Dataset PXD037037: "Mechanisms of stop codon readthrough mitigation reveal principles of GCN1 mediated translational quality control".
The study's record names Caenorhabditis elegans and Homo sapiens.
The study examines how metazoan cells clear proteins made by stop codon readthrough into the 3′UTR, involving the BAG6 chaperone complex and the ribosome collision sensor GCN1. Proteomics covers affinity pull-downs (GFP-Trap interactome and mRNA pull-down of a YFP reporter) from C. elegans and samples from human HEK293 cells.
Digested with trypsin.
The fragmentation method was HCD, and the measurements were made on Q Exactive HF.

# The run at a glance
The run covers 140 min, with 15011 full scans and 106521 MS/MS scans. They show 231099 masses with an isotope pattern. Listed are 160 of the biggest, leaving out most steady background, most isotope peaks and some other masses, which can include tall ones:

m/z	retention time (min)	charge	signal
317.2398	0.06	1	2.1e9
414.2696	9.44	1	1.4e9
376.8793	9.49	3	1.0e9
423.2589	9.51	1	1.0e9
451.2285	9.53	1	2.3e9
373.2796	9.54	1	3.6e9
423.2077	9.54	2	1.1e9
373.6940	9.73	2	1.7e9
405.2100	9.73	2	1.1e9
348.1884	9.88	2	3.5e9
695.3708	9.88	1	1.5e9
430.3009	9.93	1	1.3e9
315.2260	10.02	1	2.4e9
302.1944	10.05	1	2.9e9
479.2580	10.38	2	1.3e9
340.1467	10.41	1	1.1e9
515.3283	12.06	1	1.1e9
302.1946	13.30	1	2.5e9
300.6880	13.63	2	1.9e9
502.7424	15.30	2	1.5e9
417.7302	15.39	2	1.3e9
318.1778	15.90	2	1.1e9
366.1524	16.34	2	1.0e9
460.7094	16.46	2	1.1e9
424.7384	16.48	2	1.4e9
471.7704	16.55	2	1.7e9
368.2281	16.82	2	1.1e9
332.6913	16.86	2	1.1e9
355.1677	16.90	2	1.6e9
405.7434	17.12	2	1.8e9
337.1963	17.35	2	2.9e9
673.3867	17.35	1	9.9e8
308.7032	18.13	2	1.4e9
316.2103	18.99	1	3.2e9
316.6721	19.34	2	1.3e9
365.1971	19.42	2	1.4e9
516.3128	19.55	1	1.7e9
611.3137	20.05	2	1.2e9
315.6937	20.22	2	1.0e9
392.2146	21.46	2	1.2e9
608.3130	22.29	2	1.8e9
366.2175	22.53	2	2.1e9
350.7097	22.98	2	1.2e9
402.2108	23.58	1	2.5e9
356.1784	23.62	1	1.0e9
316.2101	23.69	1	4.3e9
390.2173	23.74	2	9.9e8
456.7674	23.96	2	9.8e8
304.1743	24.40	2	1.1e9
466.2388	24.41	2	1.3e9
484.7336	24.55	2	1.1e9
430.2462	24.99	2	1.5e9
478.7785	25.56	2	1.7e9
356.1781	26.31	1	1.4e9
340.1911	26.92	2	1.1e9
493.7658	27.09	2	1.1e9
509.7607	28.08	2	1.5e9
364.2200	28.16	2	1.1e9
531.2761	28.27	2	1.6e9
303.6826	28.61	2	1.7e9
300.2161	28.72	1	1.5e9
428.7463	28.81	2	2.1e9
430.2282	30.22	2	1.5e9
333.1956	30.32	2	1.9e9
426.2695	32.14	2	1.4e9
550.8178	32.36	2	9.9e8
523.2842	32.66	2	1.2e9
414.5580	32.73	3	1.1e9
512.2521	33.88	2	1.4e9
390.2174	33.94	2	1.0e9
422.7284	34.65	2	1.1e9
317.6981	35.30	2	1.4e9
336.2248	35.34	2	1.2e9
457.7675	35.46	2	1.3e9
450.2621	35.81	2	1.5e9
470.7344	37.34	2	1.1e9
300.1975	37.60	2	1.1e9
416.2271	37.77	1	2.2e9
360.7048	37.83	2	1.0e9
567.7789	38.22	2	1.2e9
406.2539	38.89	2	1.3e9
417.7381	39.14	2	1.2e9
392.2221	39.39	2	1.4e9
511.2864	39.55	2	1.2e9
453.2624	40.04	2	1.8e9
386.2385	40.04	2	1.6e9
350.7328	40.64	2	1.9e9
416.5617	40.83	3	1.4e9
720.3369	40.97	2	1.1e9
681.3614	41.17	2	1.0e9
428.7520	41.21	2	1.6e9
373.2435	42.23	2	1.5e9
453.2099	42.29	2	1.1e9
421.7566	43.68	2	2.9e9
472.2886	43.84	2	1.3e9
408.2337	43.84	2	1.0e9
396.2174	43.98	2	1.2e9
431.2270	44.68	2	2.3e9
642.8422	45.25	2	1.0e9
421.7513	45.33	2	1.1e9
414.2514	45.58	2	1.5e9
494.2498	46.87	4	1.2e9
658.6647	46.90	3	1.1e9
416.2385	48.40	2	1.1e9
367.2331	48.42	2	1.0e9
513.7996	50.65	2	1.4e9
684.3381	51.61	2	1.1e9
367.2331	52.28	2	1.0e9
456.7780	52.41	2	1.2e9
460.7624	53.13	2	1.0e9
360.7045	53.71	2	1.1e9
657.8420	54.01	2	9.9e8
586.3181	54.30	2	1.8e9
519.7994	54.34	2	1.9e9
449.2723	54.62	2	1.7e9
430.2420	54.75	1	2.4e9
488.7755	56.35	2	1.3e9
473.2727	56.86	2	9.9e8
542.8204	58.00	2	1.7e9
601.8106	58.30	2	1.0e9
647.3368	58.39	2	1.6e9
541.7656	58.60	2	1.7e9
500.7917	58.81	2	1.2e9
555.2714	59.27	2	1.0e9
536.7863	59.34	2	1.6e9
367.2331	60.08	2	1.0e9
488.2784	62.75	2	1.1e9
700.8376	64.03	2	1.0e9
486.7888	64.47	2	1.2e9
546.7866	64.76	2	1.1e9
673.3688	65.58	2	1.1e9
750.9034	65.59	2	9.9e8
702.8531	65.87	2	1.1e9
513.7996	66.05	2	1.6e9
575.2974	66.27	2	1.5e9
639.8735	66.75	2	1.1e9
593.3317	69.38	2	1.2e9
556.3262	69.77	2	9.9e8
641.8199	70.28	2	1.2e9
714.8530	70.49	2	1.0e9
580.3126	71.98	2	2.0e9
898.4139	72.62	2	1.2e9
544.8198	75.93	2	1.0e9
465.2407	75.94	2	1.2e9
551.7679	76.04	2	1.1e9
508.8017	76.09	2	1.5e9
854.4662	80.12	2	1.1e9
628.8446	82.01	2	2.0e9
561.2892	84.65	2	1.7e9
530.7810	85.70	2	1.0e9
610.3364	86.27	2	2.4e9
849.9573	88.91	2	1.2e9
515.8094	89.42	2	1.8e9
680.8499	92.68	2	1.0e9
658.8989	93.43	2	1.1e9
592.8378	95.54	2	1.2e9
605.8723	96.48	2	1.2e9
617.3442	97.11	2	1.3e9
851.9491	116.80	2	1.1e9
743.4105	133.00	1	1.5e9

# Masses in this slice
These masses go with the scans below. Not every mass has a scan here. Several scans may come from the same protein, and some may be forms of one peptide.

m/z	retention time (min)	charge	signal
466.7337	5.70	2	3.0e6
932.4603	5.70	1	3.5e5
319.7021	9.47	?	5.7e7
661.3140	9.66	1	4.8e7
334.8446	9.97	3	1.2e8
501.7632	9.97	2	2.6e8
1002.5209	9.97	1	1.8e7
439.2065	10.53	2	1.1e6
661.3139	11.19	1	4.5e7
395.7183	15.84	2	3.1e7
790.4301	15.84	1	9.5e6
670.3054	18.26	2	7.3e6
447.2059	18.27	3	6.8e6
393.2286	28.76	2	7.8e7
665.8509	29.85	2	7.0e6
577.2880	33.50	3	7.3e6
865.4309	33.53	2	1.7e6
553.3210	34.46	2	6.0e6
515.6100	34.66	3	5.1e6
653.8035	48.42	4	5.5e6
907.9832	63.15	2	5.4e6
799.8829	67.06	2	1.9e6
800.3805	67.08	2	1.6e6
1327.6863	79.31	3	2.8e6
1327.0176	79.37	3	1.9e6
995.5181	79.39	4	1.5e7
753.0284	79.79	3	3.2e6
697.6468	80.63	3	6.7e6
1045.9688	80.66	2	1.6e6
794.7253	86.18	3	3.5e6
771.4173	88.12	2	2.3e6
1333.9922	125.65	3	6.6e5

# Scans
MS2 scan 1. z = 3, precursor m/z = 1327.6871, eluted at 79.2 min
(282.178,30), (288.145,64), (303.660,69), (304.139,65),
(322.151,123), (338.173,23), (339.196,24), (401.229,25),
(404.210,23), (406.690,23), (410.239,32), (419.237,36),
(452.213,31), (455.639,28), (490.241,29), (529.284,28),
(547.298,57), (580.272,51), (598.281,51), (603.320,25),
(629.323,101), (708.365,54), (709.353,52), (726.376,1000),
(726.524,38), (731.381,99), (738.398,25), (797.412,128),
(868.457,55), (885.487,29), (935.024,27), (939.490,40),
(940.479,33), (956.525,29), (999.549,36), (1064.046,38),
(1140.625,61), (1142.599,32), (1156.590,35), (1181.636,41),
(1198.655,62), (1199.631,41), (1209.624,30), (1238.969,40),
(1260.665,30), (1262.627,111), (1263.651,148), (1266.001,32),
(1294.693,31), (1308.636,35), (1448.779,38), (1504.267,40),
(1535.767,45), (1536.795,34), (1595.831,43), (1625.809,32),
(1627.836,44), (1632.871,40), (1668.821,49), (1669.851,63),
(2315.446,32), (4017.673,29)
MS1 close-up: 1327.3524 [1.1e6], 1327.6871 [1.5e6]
Ranking:
1. SPHPAIQPLQAPQPAVHVQGQ(deam)EPLTASM(ox)LAAAPPQEQK with an M+1 precursor [less likely, 35%]
2. SPHPAIQPLQAPQPAVHVQ(deam)GQEPLTASM(ox)LAAAPPQEQK with an M+1 precursor [less likely, 35%]
3. SPHPAIQPLQAPQPAVHVQGQEPLTASM(ox)LAAAPPQEQK with an M+2 precursor [less likely, 15%]
Deamidation and a 13C precursor both add about 1 Da.
From: Polyadenylate-binding protein 4 (PABPC4, Q13310, Homo sapiens)
Identified fragments for the leading candidate:
404.210,y3
629.323,y5
726.376,y6
797.412,y7
868.457,y8
939.490,y9
1199.631,y11
322.151,b3
490.241,b5
603.320,b6
731.381,b7
1140.625,b11
1632.871,b16
885.487,b17(2+)
935.024,b18(2+)
1156.590,b22(2+)
1627.836,b32(2+)
708.365,y6-18
709.353,y6-17
304.139,b3-18
410.239,internal PAIQ
419.237,internal HPAI
452.213,internal PPQE
580.272,internal PPQEQ

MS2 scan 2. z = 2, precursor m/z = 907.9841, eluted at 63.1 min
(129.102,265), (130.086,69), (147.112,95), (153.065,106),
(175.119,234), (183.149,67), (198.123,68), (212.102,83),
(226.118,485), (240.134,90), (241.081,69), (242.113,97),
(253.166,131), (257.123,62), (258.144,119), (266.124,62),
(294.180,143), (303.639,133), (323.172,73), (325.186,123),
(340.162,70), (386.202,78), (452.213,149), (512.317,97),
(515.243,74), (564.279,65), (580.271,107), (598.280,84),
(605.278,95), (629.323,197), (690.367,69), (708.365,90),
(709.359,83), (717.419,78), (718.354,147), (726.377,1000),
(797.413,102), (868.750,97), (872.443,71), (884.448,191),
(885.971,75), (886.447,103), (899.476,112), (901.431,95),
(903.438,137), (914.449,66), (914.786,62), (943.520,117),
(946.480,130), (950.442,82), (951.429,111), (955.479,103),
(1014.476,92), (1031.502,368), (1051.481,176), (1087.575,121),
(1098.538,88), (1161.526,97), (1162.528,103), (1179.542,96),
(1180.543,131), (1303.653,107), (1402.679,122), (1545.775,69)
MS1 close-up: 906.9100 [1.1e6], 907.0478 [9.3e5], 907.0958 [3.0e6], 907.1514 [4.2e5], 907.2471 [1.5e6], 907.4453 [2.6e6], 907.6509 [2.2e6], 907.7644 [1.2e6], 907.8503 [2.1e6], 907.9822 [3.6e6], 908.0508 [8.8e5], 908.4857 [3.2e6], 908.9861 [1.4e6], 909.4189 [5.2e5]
Ranking:
1. LRLESEGSPETLTNLR [highly likely, 90%]
From: Very-long-chain (3R)-3-hydroxyacyl-CoA dehydratase 3 (HACD3, Q9P035, Homo sapiens)
Identified fragments:
175.119,y1
717.419,y6
943.520,y8
1087.575,y10
1303.653,y12
1545.775,y14
512.317,b4
872.443,b8
1098.538,b10
253.166,b2-17
899.476,parent-17(2+)

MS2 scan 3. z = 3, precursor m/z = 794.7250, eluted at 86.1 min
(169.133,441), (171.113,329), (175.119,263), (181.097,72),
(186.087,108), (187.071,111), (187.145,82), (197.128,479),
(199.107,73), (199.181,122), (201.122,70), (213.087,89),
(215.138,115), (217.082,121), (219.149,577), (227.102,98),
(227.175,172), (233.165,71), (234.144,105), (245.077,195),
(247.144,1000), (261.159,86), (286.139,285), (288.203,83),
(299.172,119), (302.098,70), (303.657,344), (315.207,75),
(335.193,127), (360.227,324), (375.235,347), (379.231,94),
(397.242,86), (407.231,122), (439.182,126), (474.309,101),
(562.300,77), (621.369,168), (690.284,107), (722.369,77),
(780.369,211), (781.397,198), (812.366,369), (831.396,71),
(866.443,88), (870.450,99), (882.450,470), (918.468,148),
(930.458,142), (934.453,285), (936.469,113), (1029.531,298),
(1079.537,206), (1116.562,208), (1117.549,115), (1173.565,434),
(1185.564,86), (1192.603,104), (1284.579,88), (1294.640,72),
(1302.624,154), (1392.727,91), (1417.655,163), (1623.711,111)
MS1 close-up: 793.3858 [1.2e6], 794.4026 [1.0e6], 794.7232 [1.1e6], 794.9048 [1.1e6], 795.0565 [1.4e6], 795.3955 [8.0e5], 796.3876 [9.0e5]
Ranking:
1. VFLLGQTPPEDNHPDLSDM(ox)LK [highly likely, 90%]
From: N-acetyllactosaminide beta-1,3-N-acetylglucosaminyltransferase 2 (B3GNT2, Q9NY97, Homo sapiens)
Identified fragments:
407.231,y3
722.369,y6
934.453,y8
1185.564,y10
812.366,y14(2+)
247.144,b2
360.227,b3
870.450,y8-64
780.369,y14-64(2+)
1294.640,b12-17
219.149,a2
299.172,internal LGQ
439.182,internal PPED
690.284,internal PPEDNH

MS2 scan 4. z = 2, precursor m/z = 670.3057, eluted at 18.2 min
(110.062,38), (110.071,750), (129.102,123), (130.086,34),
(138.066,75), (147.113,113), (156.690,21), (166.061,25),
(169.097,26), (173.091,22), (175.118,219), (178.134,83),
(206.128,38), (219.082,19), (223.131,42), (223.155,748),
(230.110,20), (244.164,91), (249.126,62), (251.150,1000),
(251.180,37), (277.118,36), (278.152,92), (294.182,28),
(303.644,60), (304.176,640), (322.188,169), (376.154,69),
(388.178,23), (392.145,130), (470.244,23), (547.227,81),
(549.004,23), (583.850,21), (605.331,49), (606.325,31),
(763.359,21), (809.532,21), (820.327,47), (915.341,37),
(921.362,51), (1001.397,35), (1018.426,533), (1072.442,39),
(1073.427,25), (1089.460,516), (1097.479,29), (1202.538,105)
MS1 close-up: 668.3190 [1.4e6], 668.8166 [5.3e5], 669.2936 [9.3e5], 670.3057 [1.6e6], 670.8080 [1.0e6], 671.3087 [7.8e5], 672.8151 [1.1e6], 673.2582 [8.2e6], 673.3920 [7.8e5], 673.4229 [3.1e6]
Ranking:
1. HLAPTGSEC(cam)PDR [almost certain, 99%]
From: Polyadenylate-binding protein 4 (PABPC4, Q13310, Homo sapiens)
Identified fragments:
175.118,y1
547.227,y4
820.327,y7
921.362,y8
1018.426,y9
1089.460,y10
1202.538,y11
251.150,b2
322.188,b3
1001.397,y9-17
1072.442,y10-17
304.176,b3-18
223.155,a2
169.097,internal AP
110.071,imm H

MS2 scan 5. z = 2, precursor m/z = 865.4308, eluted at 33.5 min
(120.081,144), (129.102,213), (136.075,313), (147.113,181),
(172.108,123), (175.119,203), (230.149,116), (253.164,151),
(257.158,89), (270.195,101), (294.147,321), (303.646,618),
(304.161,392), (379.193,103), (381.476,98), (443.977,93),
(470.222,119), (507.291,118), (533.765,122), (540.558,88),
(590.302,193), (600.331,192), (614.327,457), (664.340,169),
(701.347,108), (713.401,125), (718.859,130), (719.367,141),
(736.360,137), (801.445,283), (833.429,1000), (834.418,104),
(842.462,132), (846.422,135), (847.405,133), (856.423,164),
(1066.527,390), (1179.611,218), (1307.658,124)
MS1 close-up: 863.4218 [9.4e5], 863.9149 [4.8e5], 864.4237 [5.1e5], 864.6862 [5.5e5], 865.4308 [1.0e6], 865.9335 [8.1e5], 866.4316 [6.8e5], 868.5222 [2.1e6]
Ranking:
1. LRGTADVTHDLQEM(ox)K [almost certain, 99%]
From: Solute carrier family 2, facilitated glucose transporter member 1 (SLC2A1, P11166, Homo sapiens)
Identified fragments:
147.113,y1
294.147,y2
664.340,y5
270.195,b2
614.327,b6
713.401,b7
1066.527,b10
533.765,b10(2+)
1179.611,b11
590.302,b11(2+)
1307.658,b12
718.859,b13(2+)
129.102,y1-18
230.149,y2-64
600.331,y5-64
253.164,b2-17
833.429,parent-64(2+)
856.423,parent-18(2+)
719.367,b13(2+) isotope

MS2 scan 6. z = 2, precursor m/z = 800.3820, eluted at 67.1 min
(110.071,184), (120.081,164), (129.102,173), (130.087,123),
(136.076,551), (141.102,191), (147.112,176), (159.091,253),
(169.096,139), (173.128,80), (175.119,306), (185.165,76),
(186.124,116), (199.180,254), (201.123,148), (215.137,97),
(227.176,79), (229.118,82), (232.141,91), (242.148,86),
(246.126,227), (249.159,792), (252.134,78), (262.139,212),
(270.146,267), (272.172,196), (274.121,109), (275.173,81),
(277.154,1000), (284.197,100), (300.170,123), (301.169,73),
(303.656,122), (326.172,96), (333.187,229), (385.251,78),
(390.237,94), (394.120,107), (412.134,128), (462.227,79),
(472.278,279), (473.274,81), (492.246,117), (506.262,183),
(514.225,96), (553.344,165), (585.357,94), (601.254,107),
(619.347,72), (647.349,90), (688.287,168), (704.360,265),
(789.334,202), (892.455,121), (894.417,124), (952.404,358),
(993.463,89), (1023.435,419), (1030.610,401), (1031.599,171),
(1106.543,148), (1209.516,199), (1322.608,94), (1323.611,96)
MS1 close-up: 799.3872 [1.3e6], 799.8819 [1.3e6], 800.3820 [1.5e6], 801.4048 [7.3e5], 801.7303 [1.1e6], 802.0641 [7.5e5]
Ranking:
1. YLLWAYTSSHDDK with an M+1 precursor [almost certain, 99%]
From: UPF0711 protein C18orf21 (C18orf21, Q32NC0, Homo sapiens)
Identified fragments:
147.112,y1
262.139,y2
514.225,y4
601.254,y5
688.287,y6
789.334,y7
952.404,y8
1023.435,y9
1209.516,y10
1322.608,y11
277.154,b2
390.237,b3
647.349,b5
129.102,y1-18
130.087,y1-17
249.159,a2
199.180,internal LL-28
227.176,internal LL
300.170,internal LW
110.071,imm H
136.076,imm Y
159.091,imm W
1323.611,y11 isotope

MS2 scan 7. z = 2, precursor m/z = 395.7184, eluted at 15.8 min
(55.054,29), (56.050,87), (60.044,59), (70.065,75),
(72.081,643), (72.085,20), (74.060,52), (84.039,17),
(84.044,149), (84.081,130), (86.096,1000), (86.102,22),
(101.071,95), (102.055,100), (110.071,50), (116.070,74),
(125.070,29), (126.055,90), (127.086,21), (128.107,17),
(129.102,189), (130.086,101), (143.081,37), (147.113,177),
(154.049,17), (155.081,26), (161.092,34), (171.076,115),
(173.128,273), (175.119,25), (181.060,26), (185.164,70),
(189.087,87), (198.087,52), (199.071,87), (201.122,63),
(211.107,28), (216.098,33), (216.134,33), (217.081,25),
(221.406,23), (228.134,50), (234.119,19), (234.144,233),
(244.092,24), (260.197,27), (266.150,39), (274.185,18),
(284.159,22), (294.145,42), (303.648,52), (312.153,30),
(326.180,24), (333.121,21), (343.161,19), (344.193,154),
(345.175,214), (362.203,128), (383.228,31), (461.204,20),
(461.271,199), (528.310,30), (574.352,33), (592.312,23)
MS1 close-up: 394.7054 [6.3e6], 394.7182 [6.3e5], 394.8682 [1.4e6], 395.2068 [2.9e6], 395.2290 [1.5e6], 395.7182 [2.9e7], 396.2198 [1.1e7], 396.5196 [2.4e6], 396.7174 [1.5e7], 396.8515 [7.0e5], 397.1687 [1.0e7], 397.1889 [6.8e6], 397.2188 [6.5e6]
Ranking:
1. ESLVQSK [highly likely, 95%]
From: Protein FAM210B, mitochondrial (FAM210B, Q96KR6, Homo sapiens)
Identified fragments:
147.113,y1
234.144,y2
362.203,y3
461.271,y4
574.352,y5
217.081,b2
129.102,y1-18
130.086,y1-17
216.134,y2-18
344.193,y3-18
345.175,y3-17
199.071,b2-18
312.153,b3-18
102.055,a1
189.087,a2
173.128,internal SL-28
198.087,internal QS-18
201.122,internal SL
216.098,internal QS
228.134,internal VQ
60.044,imm S
72.081,imm V
84.044,imm E-18
84.081,imm K-17
86.096,imm L/I
101.071,imm Q

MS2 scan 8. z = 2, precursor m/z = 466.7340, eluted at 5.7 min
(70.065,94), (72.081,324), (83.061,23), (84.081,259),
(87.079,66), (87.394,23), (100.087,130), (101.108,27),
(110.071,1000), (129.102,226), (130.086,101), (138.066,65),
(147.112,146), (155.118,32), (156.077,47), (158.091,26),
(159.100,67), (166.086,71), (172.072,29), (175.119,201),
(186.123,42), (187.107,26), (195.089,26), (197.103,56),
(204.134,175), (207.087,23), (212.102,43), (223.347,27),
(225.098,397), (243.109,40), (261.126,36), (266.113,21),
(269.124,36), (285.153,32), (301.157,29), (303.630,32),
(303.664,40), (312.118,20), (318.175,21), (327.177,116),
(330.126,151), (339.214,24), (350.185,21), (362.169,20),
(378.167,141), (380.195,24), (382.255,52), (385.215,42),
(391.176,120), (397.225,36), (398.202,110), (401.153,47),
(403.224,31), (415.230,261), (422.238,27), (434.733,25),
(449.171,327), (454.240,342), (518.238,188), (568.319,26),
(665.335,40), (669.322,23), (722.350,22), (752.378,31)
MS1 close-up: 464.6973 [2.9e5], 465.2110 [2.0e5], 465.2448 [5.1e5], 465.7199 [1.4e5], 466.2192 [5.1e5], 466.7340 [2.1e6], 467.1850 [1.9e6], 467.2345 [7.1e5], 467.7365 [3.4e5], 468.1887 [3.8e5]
Ranking:
1. VM(ox)RDPNGK [almost certain, 99%]
From: Polyadenylate-binding protein 4 (PABPC4, Q13310, Homo sapiens)
Identified fragments:
147.112,y1
204.134,y2
318.175,y3
415.230,y4
518.238,b4
129.102,y1-18
130.086,y1-17
186.123,y2-18
187.107,y2-17
398.202,y4-17
339.214,b3-64
454.240,b4-64
665.335,b6-64
434.733,parent-64(2+)
269.124,internal PNG
70.065,imm P
72.081,imm V
84.081,imm K-17
101.108,imm K

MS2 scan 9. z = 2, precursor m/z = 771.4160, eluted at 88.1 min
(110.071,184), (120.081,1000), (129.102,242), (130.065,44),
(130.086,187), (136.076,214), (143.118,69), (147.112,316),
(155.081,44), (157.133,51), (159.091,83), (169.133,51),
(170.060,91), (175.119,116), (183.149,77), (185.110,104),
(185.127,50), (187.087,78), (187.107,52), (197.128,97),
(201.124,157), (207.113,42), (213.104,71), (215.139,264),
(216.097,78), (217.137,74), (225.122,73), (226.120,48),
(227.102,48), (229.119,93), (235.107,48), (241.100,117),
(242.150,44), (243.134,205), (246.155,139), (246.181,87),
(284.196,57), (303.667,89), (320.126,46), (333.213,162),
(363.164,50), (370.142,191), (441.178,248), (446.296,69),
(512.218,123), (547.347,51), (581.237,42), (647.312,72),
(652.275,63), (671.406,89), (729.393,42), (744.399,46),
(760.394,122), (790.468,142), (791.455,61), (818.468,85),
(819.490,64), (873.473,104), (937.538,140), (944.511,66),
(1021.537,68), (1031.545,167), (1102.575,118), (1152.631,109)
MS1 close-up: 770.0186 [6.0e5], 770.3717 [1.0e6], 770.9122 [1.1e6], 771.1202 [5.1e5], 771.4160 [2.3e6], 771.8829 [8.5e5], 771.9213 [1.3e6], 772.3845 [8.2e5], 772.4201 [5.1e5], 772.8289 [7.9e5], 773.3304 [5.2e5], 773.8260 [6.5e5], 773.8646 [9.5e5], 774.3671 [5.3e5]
Ranking:
1. ELFSQFGK(cm)TLSVK [more likely than not, 75%]
From: Polyadenylate-binding protein 4 (PABPC4, Q13310, Homo sapiens), if the peptide is right
Identified fragments:
147.112,y1
246.181,y2
333.213,y3
446.296,y4
547.347,y5
790.468,y7
937.538,y8
1152.631,y10
243.134,b2
129.102,y1-18
130.086,y1-17
225.122,b2-18
215.139,a2
363.164,internal FSQ
120.081,imm F

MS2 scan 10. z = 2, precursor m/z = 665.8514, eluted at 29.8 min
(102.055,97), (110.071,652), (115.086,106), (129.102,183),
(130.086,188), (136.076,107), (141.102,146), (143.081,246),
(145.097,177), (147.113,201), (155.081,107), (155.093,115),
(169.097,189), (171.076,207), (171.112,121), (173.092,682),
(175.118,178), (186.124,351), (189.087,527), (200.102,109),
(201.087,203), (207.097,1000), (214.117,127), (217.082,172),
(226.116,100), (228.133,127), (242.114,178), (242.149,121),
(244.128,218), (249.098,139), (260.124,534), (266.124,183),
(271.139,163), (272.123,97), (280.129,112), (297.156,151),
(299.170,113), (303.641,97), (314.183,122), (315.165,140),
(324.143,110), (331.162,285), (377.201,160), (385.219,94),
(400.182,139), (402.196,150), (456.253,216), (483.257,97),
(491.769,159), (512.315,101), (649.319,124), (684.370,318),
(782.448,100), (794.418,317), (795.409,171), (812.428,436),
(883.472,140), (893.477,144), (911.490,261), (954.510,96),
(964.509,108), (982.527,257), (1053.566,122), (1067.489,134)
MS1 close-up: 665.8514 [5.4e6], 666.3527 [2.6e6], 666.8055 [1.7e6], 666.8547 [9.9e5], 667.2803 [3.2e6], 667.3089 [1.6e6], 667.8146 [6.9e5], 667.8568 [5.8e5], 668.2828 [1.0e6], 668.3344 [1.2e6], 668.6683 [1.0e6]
Ranking:
1. EAAQK(cam)VGAVAAATS [more likely than not, 70%]
From: Polyadenylate-binding protein 4 (PABPC4, Q13310, Homo sapiens), if the peptide is right
Identified fragments:
207.097,y2
201.087,b2
272.123,b3
400.182,b4
684.370,b6
812.428,b8
911.490,b9
456.253,b9(2+)
982.527,b10
491.769,b10(2+)
1053.566,b11
189.087,y2-18
260.124,y3-18
331.162,y4-18
402.196,y5-18
794.418,b8-18
795.409,b8-17
893.477,b9-18
964.509,b10-18
483.257,b10-17(2+)
102.055,a1
173.092,a2
244.128,a3
115.086,internal AA-28
143.081,internal AA
171.112,internal AV
200.102,internal AQ
214.117,internal AAA
228.133,internal VGA
242.149,internal AVA
271.139,internal AAQ
299.170,internal GAVA
314.183,internal QK(cam)
315.165,internal AAAT
385.219,internal AQK(cam)

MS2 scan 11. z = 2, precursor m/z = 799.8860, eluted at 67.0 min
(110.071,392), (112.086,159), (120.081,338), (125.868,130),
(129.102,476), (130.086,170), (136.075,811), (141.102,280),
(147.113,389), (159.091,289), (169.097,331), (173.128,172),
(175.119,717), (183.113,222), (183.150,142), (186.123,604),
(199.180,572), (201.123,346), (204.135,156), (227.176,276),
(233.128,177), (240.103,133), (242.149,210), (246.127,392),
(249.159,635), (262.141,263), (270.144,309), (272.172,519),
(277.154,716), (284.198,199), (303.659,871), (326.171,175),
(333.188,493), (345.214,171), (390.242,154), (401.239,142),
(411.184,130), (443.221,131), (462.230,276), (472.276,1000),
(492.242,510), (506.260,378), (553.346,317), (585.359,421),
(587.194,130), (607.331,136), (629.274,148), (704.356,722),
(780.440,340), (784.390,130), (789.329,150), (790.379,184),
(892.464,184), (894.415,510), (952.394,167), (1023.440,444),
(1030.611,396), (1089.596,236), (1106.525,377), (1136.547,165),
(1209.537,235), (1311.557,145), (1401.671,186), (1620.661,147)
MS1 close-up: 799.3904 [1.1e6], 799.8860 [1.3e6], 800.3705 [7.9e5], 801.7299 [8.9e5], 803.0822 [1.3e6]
Ranking:
1. YLLWAYTSSHDDK [highly likely, 90%]
From: UPF0711 protein C18orf21 (C18orf21, Q32NC0, Homo sapiens)
Identified fragments:
147.113,y1
262.141,y2
789.329,y7
952.394,y8
1023.440,y9
1209.537,y10
277.154,b2
390.242,b3
129.102,y1-18
130.086,y1-17
249.159,a2
110.071,imm H
136.075,imm Y
159.091,imm W

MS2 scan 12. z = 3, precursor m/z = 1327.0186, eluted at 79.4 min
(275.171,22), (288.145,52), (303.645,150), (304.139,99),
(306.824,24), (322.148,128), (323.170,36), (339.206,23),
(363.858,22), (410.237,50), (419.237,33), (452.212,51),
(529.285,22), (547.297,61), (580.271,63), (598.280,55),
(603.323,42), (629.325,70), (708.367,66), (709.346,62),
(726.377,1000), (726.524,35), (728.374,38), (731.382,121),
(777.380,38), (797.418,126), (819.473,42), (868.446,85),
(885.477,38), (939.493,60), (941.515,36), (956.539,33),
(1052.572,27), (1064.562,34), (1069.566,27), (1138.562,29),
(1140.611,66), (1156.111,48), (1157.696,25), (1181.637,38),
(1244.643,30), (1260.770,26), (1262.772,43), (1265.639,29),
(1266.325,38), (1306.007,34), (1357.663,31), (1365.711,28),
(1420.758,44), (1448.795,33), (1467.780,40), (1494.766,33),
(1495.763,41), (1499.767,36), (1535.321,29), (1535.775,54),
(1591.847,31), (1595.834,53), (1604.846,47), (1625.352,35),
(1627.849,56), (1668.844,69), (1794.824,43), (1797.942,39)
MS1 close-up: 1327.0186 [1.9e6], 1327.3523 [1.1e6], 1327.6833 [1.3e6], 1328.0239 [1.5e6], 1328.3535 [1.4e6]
Ranking:
1. SPHPAIQPLQAPQPAVHVQGQEPLTASM(ox)LAAAPPQEQK [highly likely, 90%]
From: Polyadenylate-binding protein 4 (PABPC4, Q13310, Homo sapiens)
Identified fragments:
275.171,y2
629.325,y5
726.377,y6
797.418,y7
868.446,y8
939.493,y9
1052.572,y10
1357.663,y13
1668.844,y16
322.148,b3
603.323,b6
731.382,b7
941.515,b9
1069.566,b10
1140.611,b11
1365.711,b13
885.477,b17(2+)
1156.111,b22(2+)
1591.847,b31(2+)
708.367,y6-18
709.346,y6-17
304.139,b3-18
323.170,internal PQP
410.237,internal PAIQ
419.237,internal HPAI
452.212,internal PPQE
580.271,internal PPQEQ

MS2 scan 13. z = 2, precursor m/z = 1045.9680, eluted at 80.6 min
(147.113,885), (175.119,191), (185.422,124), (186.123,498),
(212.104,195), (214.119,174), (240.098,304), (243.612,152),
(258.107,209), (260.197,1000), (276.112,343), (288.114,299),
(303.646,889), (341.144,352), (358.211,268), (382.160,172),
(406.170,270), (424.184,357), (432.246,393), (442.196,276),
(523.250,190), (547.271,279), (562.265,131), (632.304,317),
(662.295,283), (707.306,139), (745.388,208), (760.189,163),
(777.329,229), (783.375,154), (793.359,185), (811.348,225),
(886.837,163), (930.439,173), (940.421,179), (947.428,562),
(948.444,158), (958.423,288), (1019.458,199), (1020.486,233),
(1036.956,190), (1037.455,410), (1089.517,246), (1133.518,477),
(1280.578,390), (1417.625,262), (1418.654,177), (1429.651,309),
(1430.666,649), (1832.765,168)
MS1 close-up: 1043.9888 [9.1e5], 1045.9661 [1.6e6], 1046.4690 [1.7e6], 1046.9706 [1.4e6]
Ranking:
1. EQTTVDHFWGLDDDGDLK [almost certain, 99%]
From: SUN domain-containing protein 1 (SUN1, O94901, Homo sapiens)
Identified fragments:
147.113,y1
260.197,y2
432.246,y4
547.271,y5
662.295,y6
777.329,y7
947.428,y9
1133.518,y10
1280.578,y11
1417.625,y12
258.107,b2
811.348,b7
958.423,b8
1429.651,b12
240.098,b2-18
341.144,b3-18
442.196,b4-18
793.359,b7-18
940.421,b8-18
1036.956,parent-18(2+)
1037.455,parent-17(2+)

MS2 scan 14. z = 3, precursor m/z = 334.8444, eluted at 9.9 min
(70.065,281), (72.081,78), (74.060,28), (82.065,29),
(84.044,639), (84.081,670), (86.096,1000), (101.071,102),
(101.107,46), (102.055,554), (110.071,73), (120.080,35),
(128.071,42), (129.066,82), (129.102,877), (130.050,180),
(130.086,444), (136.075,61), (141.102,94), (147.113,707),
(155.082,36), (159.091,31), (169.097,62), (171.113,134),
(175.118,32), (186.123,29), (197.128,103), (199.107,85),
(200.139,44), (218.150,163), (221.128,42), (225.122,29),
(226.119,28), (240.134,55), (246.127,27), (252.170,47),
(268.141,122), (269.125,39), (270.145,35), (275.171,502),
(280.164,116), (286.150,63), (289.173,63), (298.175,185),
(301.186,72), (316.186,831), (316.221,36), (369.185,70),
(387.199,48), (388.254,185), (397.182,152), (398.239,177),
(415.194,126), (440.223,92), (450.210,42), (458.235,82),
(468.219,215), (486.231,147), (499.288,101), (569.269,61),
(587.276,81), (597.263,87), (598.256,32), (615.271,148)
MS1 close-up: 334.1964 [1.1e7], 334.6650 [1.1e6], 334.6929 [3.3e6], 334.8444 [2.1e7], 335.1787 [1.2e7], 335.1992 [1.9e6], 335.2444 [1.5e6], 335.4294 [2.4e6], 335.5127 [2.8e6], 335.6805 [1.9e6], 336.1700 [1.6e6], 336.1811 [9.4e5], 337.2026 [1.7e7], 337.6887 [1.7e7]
Ranking:
1. EREAELGAK [almost certain, 99%]
From: Polyadenylate-binding protein 4 (PABPC4, Q13310, Homo sapiens)
Identified fragments:
147.113,y1
74.060,y1(2+)
218.150,y2
275.171,y3
388.254,y4
286.150,b2
415.194,b3
486.231,b4
615.271,b5
129.102,y1-18
130.086,y1-17
200.139,y2-18
499.288,y5-18
268.141,b2-18
269.125,b2-17
397.182,b3-18
468.219,b4-18
597.263,b5-18
102.055,a1
387.199,a3
458.235,a4
587.276,a5
101.071,internal GA-28
129.066,internal GA
171.113,internal LG
84.044,imm E-18
84.081,imm K-17
86.096,imm L/I
101.107,imm K

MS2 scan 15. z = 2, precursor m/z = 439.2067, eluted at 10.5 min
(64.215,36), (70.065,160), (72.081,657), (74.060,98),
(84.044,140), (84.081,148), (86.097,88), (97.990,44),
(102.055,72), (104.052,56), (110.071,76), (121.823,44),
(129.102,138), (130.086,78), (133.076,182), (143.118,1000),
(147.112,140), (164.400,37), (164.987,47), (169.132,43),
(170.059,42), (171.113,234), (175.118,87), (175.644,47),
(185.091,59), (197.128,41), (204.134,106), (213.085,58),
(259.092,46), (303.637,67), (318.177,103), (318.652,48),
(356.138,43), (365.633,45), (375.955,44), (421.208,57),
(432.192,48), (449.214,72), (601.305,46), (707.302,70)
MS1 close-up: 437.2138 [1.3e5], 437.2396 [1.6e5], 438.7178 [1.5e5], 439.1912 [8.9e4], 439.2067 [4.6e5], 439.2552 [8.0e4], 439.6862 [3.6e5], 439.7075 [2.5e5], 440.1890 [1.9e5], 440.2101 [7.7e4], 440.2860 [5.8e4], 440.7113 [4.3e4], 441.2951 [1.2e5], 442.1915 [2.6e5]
Ranking:
1. AVEEMNGK [almost certain, 99%]
From: Polyadenylate-binding protein 4 (PABPC4, Q13310, Homo sapiens)
Identified fragments:
147.112,y1
204.134,y2
318.177,y3
449.214,y4
707.302,y6
171.113,b2
129.102,y1-18
130.086,y1-17
432.192,y4-17
143.118,a2
259.092,internal EE
72.081,imm V
84.044,imm E-18
84.081,imm K-17
102.055,imm E
104.052,imm M

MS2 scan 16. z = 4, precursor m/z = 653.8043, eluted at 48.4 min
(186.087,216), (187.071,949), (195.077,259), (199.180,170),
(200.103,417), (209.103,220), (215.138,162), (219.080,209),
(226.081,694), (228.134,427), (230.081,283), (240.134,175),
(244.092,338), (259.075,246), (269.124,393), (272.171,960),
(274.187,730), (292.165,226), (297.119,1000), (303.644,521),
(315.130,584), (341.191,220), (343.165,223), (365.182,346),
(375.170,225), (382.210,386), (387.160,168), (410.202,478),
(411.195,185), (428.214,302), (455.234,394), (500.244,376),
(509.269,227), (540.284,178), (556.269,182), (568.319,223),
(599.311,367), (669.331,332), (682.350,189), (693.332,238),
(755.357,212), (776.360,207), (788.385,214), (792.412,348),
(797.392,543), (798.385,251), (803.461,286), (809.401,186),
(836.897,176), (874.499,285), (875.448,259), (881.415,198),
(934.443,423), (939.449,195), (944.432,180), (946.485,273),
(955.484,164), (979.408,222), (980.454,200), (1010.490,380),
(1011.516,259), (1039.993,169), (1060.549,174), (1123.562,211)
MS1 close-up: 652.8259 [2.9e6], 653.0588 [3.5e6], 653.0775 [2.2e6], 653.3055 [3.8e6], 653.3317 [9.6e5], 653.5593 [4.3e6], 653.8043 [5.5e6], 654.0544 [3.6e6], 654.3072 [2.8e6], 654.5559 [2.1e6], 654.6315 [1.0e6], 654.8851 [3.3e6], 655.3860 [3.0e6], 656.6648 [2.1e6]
Ranking:
1. DAVGQPPRETDFM(ox)AFHQEHEVR [highly likely, 90%]
From: SUN domain-containing protein 1 (SUN1, O94901, Homo sapiens)
Identified fragments:
274.187,y2
540.284,y4
669.331,y5
797.392,y6
934.443,y7
776.360,y19(3+)
187.071,b2
343.165,b4

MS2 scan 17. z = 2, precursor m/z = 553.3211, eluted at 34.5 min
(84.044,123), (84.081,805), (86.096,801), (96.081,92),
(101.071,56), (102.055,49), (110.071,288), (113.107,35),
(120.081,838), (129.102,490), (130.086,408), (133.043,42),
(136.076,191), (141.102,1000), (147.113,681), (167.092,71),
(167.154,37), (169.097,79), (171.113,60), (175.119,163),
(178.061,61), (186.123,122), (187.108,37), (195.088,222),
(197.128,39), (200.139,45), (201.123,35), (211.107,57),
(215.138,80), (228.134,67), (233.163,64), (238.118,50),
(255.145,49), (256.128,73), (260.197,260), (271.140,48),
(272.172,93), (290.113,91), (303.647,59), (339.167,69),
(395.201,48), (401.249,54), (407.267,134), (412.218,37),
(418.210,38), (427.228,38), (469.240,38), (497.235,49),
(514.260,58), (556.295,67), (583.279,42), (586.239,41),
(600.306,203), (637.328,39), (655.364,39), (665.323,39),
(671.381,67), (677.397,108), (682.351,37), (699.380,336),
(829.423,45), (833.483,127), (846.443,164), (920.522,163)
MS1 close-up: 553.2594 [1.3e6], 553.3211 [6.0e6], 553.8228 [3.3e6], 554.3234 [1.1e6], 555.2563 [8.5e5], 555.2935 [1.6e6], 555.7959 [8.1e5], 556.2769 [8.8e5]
Ranking:
1. K(cam)SGVGNVFIK [highly likely, 85%]
From: Polyadenylate-binding protein 4 (PABPC4, Q13310, Homo sapiens) (or a close relative)
Identified fragments:
147.113,y1
260.197,y2
407.267,y3
677.397,y6
833.483,y8
920.522,y9
600.306,b6
699.380,b7
846.443,b8
129.102,y1-18
130.086,y1-17
255.145,b2-18
256.128,b2-17
412.218,b4-17
469.240,b5-17
583.279,b6-17
682.351,b7-17
829.423,b8-17
671.381,a7
271.140,internal VGN
418.210,internal GNVF
84.081,imm K-17
86.096,imm L/I
120.081,imm F

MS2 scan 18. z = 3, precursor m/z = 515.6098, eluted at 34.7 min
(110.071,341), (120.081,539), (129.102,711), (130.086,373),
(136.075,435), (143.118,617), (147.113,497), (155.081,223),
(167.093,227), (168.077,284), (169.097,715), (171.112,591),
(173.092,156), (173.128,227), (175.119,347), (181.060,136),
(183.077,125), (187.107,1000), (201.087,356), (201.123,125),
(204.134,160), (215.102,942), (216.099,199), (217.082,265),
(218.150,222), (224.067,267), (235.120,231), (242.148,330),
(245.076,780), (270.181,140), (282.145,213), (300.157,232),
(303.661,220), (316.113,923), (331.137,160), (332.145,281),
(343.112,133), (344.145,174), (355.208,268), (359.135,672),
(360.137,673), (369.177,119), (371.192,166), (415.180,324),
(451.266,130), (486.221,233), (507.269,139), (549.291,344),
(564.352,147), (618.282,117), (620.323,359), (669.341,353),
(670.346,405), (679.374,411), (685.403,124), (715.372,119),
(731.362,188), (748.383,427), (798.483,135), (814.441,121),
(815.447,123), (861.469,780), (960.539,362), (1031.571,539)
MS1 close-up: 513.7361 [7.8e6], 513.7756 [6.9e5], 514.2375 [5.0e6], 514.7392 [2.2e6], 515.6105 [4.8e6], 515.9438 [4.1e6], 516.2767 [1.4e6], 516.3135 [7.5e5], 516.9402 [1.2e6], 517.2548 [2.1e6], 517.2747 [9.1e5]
Ranking:
1. VDEAVAVLQAH(cam)HAK [more likely than not, 70%]
From: Polyadenylate-binding protein 4 (PABPC4, Q13310, Homo sapiens), if the peptide is right
Identified fragments:
147.113,y1
218.150,y2
355.208,y3
549.291,y4
620.323,y5
748.383,y6
861.469,y7
960.539,y8
1031.571,y9
215.102,b2
344.145,b3
415.180,b4
129.102,y1-18
130.086,y1-17
201.123,y2-17
731.362,y6-17
187.107,a2
242.148,internal AVA
270.181,internal VAV
282.145,internal EAV-18
300.157,internal EAV
316.113,internal DEA
371.192,internal EAVA
507.269,internal LQAH(cam)
110.071,imm H

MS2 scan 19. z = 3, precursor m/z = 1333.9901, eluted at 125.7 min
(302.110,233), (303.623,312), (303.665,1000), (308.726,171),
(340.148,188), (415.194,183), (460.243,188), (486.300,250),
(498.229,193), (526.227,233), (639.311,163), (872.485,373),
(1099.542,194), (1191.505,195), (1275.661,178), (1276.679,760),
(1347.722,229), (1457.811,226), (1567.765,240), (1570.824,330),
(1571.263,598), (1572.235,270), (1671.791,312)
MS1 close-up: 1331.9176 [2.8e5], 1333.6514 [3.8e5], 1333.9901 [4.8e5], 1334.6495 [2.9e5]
Ranking:
1. ELDWLSNPSFC(cam)VGSITSLSQQTEAAPAHVSEGLPLTR with an M+2 precursor [about even, 40%]
2. ELDWLSN(deam)PSFC(cam)VGSITSLSQQTEAAPAHVSEGLPLTR with an M+1 precursor [less likely, 10%]
Deamidation and a 13C precursor both add about 1 Da.
From: Nuclear exosome regulator NRDE2 (NRDE2, Q9H7Z3, Homo sapiens), if the peptide is right
Identified fragments for the leading candidate:
486.300,y4
872.485,y8
1276.679,y12
1347.722,y13
1275.661,y25(2+)
1671.791,b31(2+)
340.148,b3-18
526.227,b4-18
639.311,b5-18
415.194,internal LDW

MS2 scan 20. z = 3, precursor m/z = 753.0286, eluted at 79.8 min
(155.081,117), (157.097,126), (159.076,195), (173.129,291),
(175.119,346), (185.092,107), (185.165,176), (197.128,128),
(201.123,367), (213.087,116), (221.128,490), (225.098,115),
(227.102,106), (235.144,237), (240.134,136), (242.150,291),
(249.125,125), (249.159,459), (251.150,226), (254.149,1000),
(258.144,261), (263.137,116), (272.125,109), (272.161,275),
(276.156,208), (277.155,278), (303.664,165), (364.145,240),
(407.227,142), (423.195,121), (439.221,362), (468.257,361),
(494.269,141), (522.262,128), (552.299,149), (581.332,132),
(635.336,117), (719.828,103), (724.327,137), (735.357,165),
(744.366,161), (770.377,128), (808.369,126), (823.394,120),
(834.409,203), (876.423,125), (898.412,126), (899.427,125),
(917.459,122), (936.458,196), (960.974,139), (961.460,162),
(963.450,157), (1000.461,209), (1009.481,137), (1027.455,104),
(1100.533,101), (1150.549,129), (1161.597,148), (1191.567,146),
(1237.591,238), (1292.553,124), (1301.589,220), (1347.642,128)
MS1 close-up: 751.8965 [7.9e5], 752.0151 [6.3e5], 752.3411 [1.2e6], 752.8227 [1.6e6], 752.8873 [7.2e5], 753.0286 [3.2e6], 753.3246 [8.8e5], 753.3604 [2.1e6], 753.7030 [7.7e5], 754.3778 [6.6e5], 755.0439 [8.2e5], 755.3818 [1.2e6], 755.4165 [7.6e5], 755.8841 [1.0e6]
Ranking:
1. ASLYVGDLHSDVTEAM(ox)LYEK [almost certain, 99%]
From: Polyadenylate-binding protein 4 (PABPC4, Q13310, Homo sapiens)
Identified fragments:
276.156,y2
439.221,y3
552.299,y4
770.377,y6
899.427,y7
1000.461,y8
1301.589,y11
719.828,y12(2+)
159.076,b2
272.161,b3
522.262,b10(2+)
744.366,b14(2+)
258.144,y2-18
635.336,y5-64
1237.591,y11-64
254.149,b3-18
735.357,b14-18(2+)
272.125,internal VGD

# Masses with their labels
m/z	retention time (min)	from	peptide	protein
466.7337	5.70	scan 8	VM(ox)RDPNGK	PABPC4
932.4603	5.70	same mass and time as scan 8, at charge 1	VM(ox)RDPNGK	PABPC4
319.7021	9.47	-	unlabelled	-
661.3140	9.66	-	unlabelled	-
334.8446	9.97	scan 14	EREAELGAK	PABPC4
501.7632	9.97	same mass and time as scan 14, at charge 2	EREAELGAK	PABPC4
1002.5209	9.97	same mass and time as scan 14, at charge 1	EREAELGAK	PABPC4
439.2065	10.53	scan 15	AVEEMNGK	PABPC4
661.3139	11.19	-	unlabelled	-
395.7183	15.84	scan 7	ESLVQSK	FAM210B
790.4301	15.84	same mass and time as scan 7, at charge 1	ESLVQSK	FAM210B
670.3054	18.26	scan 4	HLAPTGSEC(cam)PDR	PABPC4
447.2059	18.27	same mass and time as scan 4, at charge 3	HLAPTGSEC(cam)PDR	PABPC4
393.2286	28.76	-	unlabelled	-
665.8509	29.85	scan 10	EAAQK(cam)VGAVAAATS (uncertain)	PABPC4, if the peptide is right
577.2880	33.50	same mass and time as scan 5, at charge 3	LRGTADVTHDLQEM(ox)K	SLC2A1
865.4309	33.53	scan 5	LRGTADVTHDLQEM(ox)K	SLC2A1
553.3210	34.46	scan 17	K(cam)SGVGNVFIK	PABPC4 (or a close relative)
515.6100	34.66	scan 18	VDEAVAVLQAH(cam)HAK (uncertain)	PABPC4, if the peptide is right
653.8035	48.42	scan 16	DAVGQPPRETDFM(ox)AFHQEHEVR	SUN1
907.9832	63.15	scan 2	LRLESEGSPETLTNLR	HACD3
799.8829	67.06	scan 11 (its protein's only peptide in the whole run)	YLLWAYTSSHDDK	C18orf21 (rests on one peptide)
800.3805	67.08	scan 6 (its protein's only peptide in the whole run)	YLLWAYTSSHDDK with an M+1 precursor	C18orf21 (rests on one peptide)
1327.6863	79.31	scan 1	SPHPAIQPLQAPQPAVHVQGQ(deam)EPLTASM(ox)LAAAPPQEQK with an M+1 precursor (uncertain)	PABPC4
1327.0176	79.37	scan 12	SPHPAIQPLQAPQPAVHVQGQEPLTASM(ox)LAAAPPQEQK	PABPC4
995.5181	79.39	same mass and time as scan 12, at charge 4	SPHPAIQPLQAPQPAVHVQGQEPLTASM(ox)LAAAPPQEQK	PABPC4
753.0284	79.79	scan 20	ASLYVGDLHSDVTEAM(ox)LYEK	PABPC4
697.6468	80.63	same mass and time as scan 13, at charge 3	EQTTVDHFWGLDDDGDLK	SUN1
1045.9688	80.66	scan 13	EQTTVDHFWGLDDDGDLK	SUN1
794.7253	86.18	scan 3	VFLLGQTPPEDNHPDLSDM(ox)LK	B3GNT2
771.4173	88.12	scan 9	ELFSQFGK(cm)TLSVK (uncertain)	PABPC4, if the peptide is right
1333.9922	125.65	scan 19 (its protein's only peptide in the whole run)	ELDWLSNPSFC(cam)VGSITSLSQQTEAAPAHVSEGLPLTR with an M+2 precursor (only a guess)	NRDE2, if the peptide is right (rests on one peptide)

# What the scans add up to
- Scans 1, 4, 8, 12, 14, 15, 17 and 20: 7 peptides of Polyadenylate-binding protein 4 (PABPC4, Q13310, Homo sapiens). These scans cover residues 11-30, 95-104, 178-186, 222-229, 247-254, 464-475 and 531-568 of its 644 residues. 1 of the peptides could also come from a close relative. Scans 9, 10 and 18 may belong here too.
- Scans 13 and 16: 2 peptides of SUN domain-containing protein 1 (SUN1, O94901, Homo sapiens). These scans cover residues 142-159 and 413-434 of its 785 residues.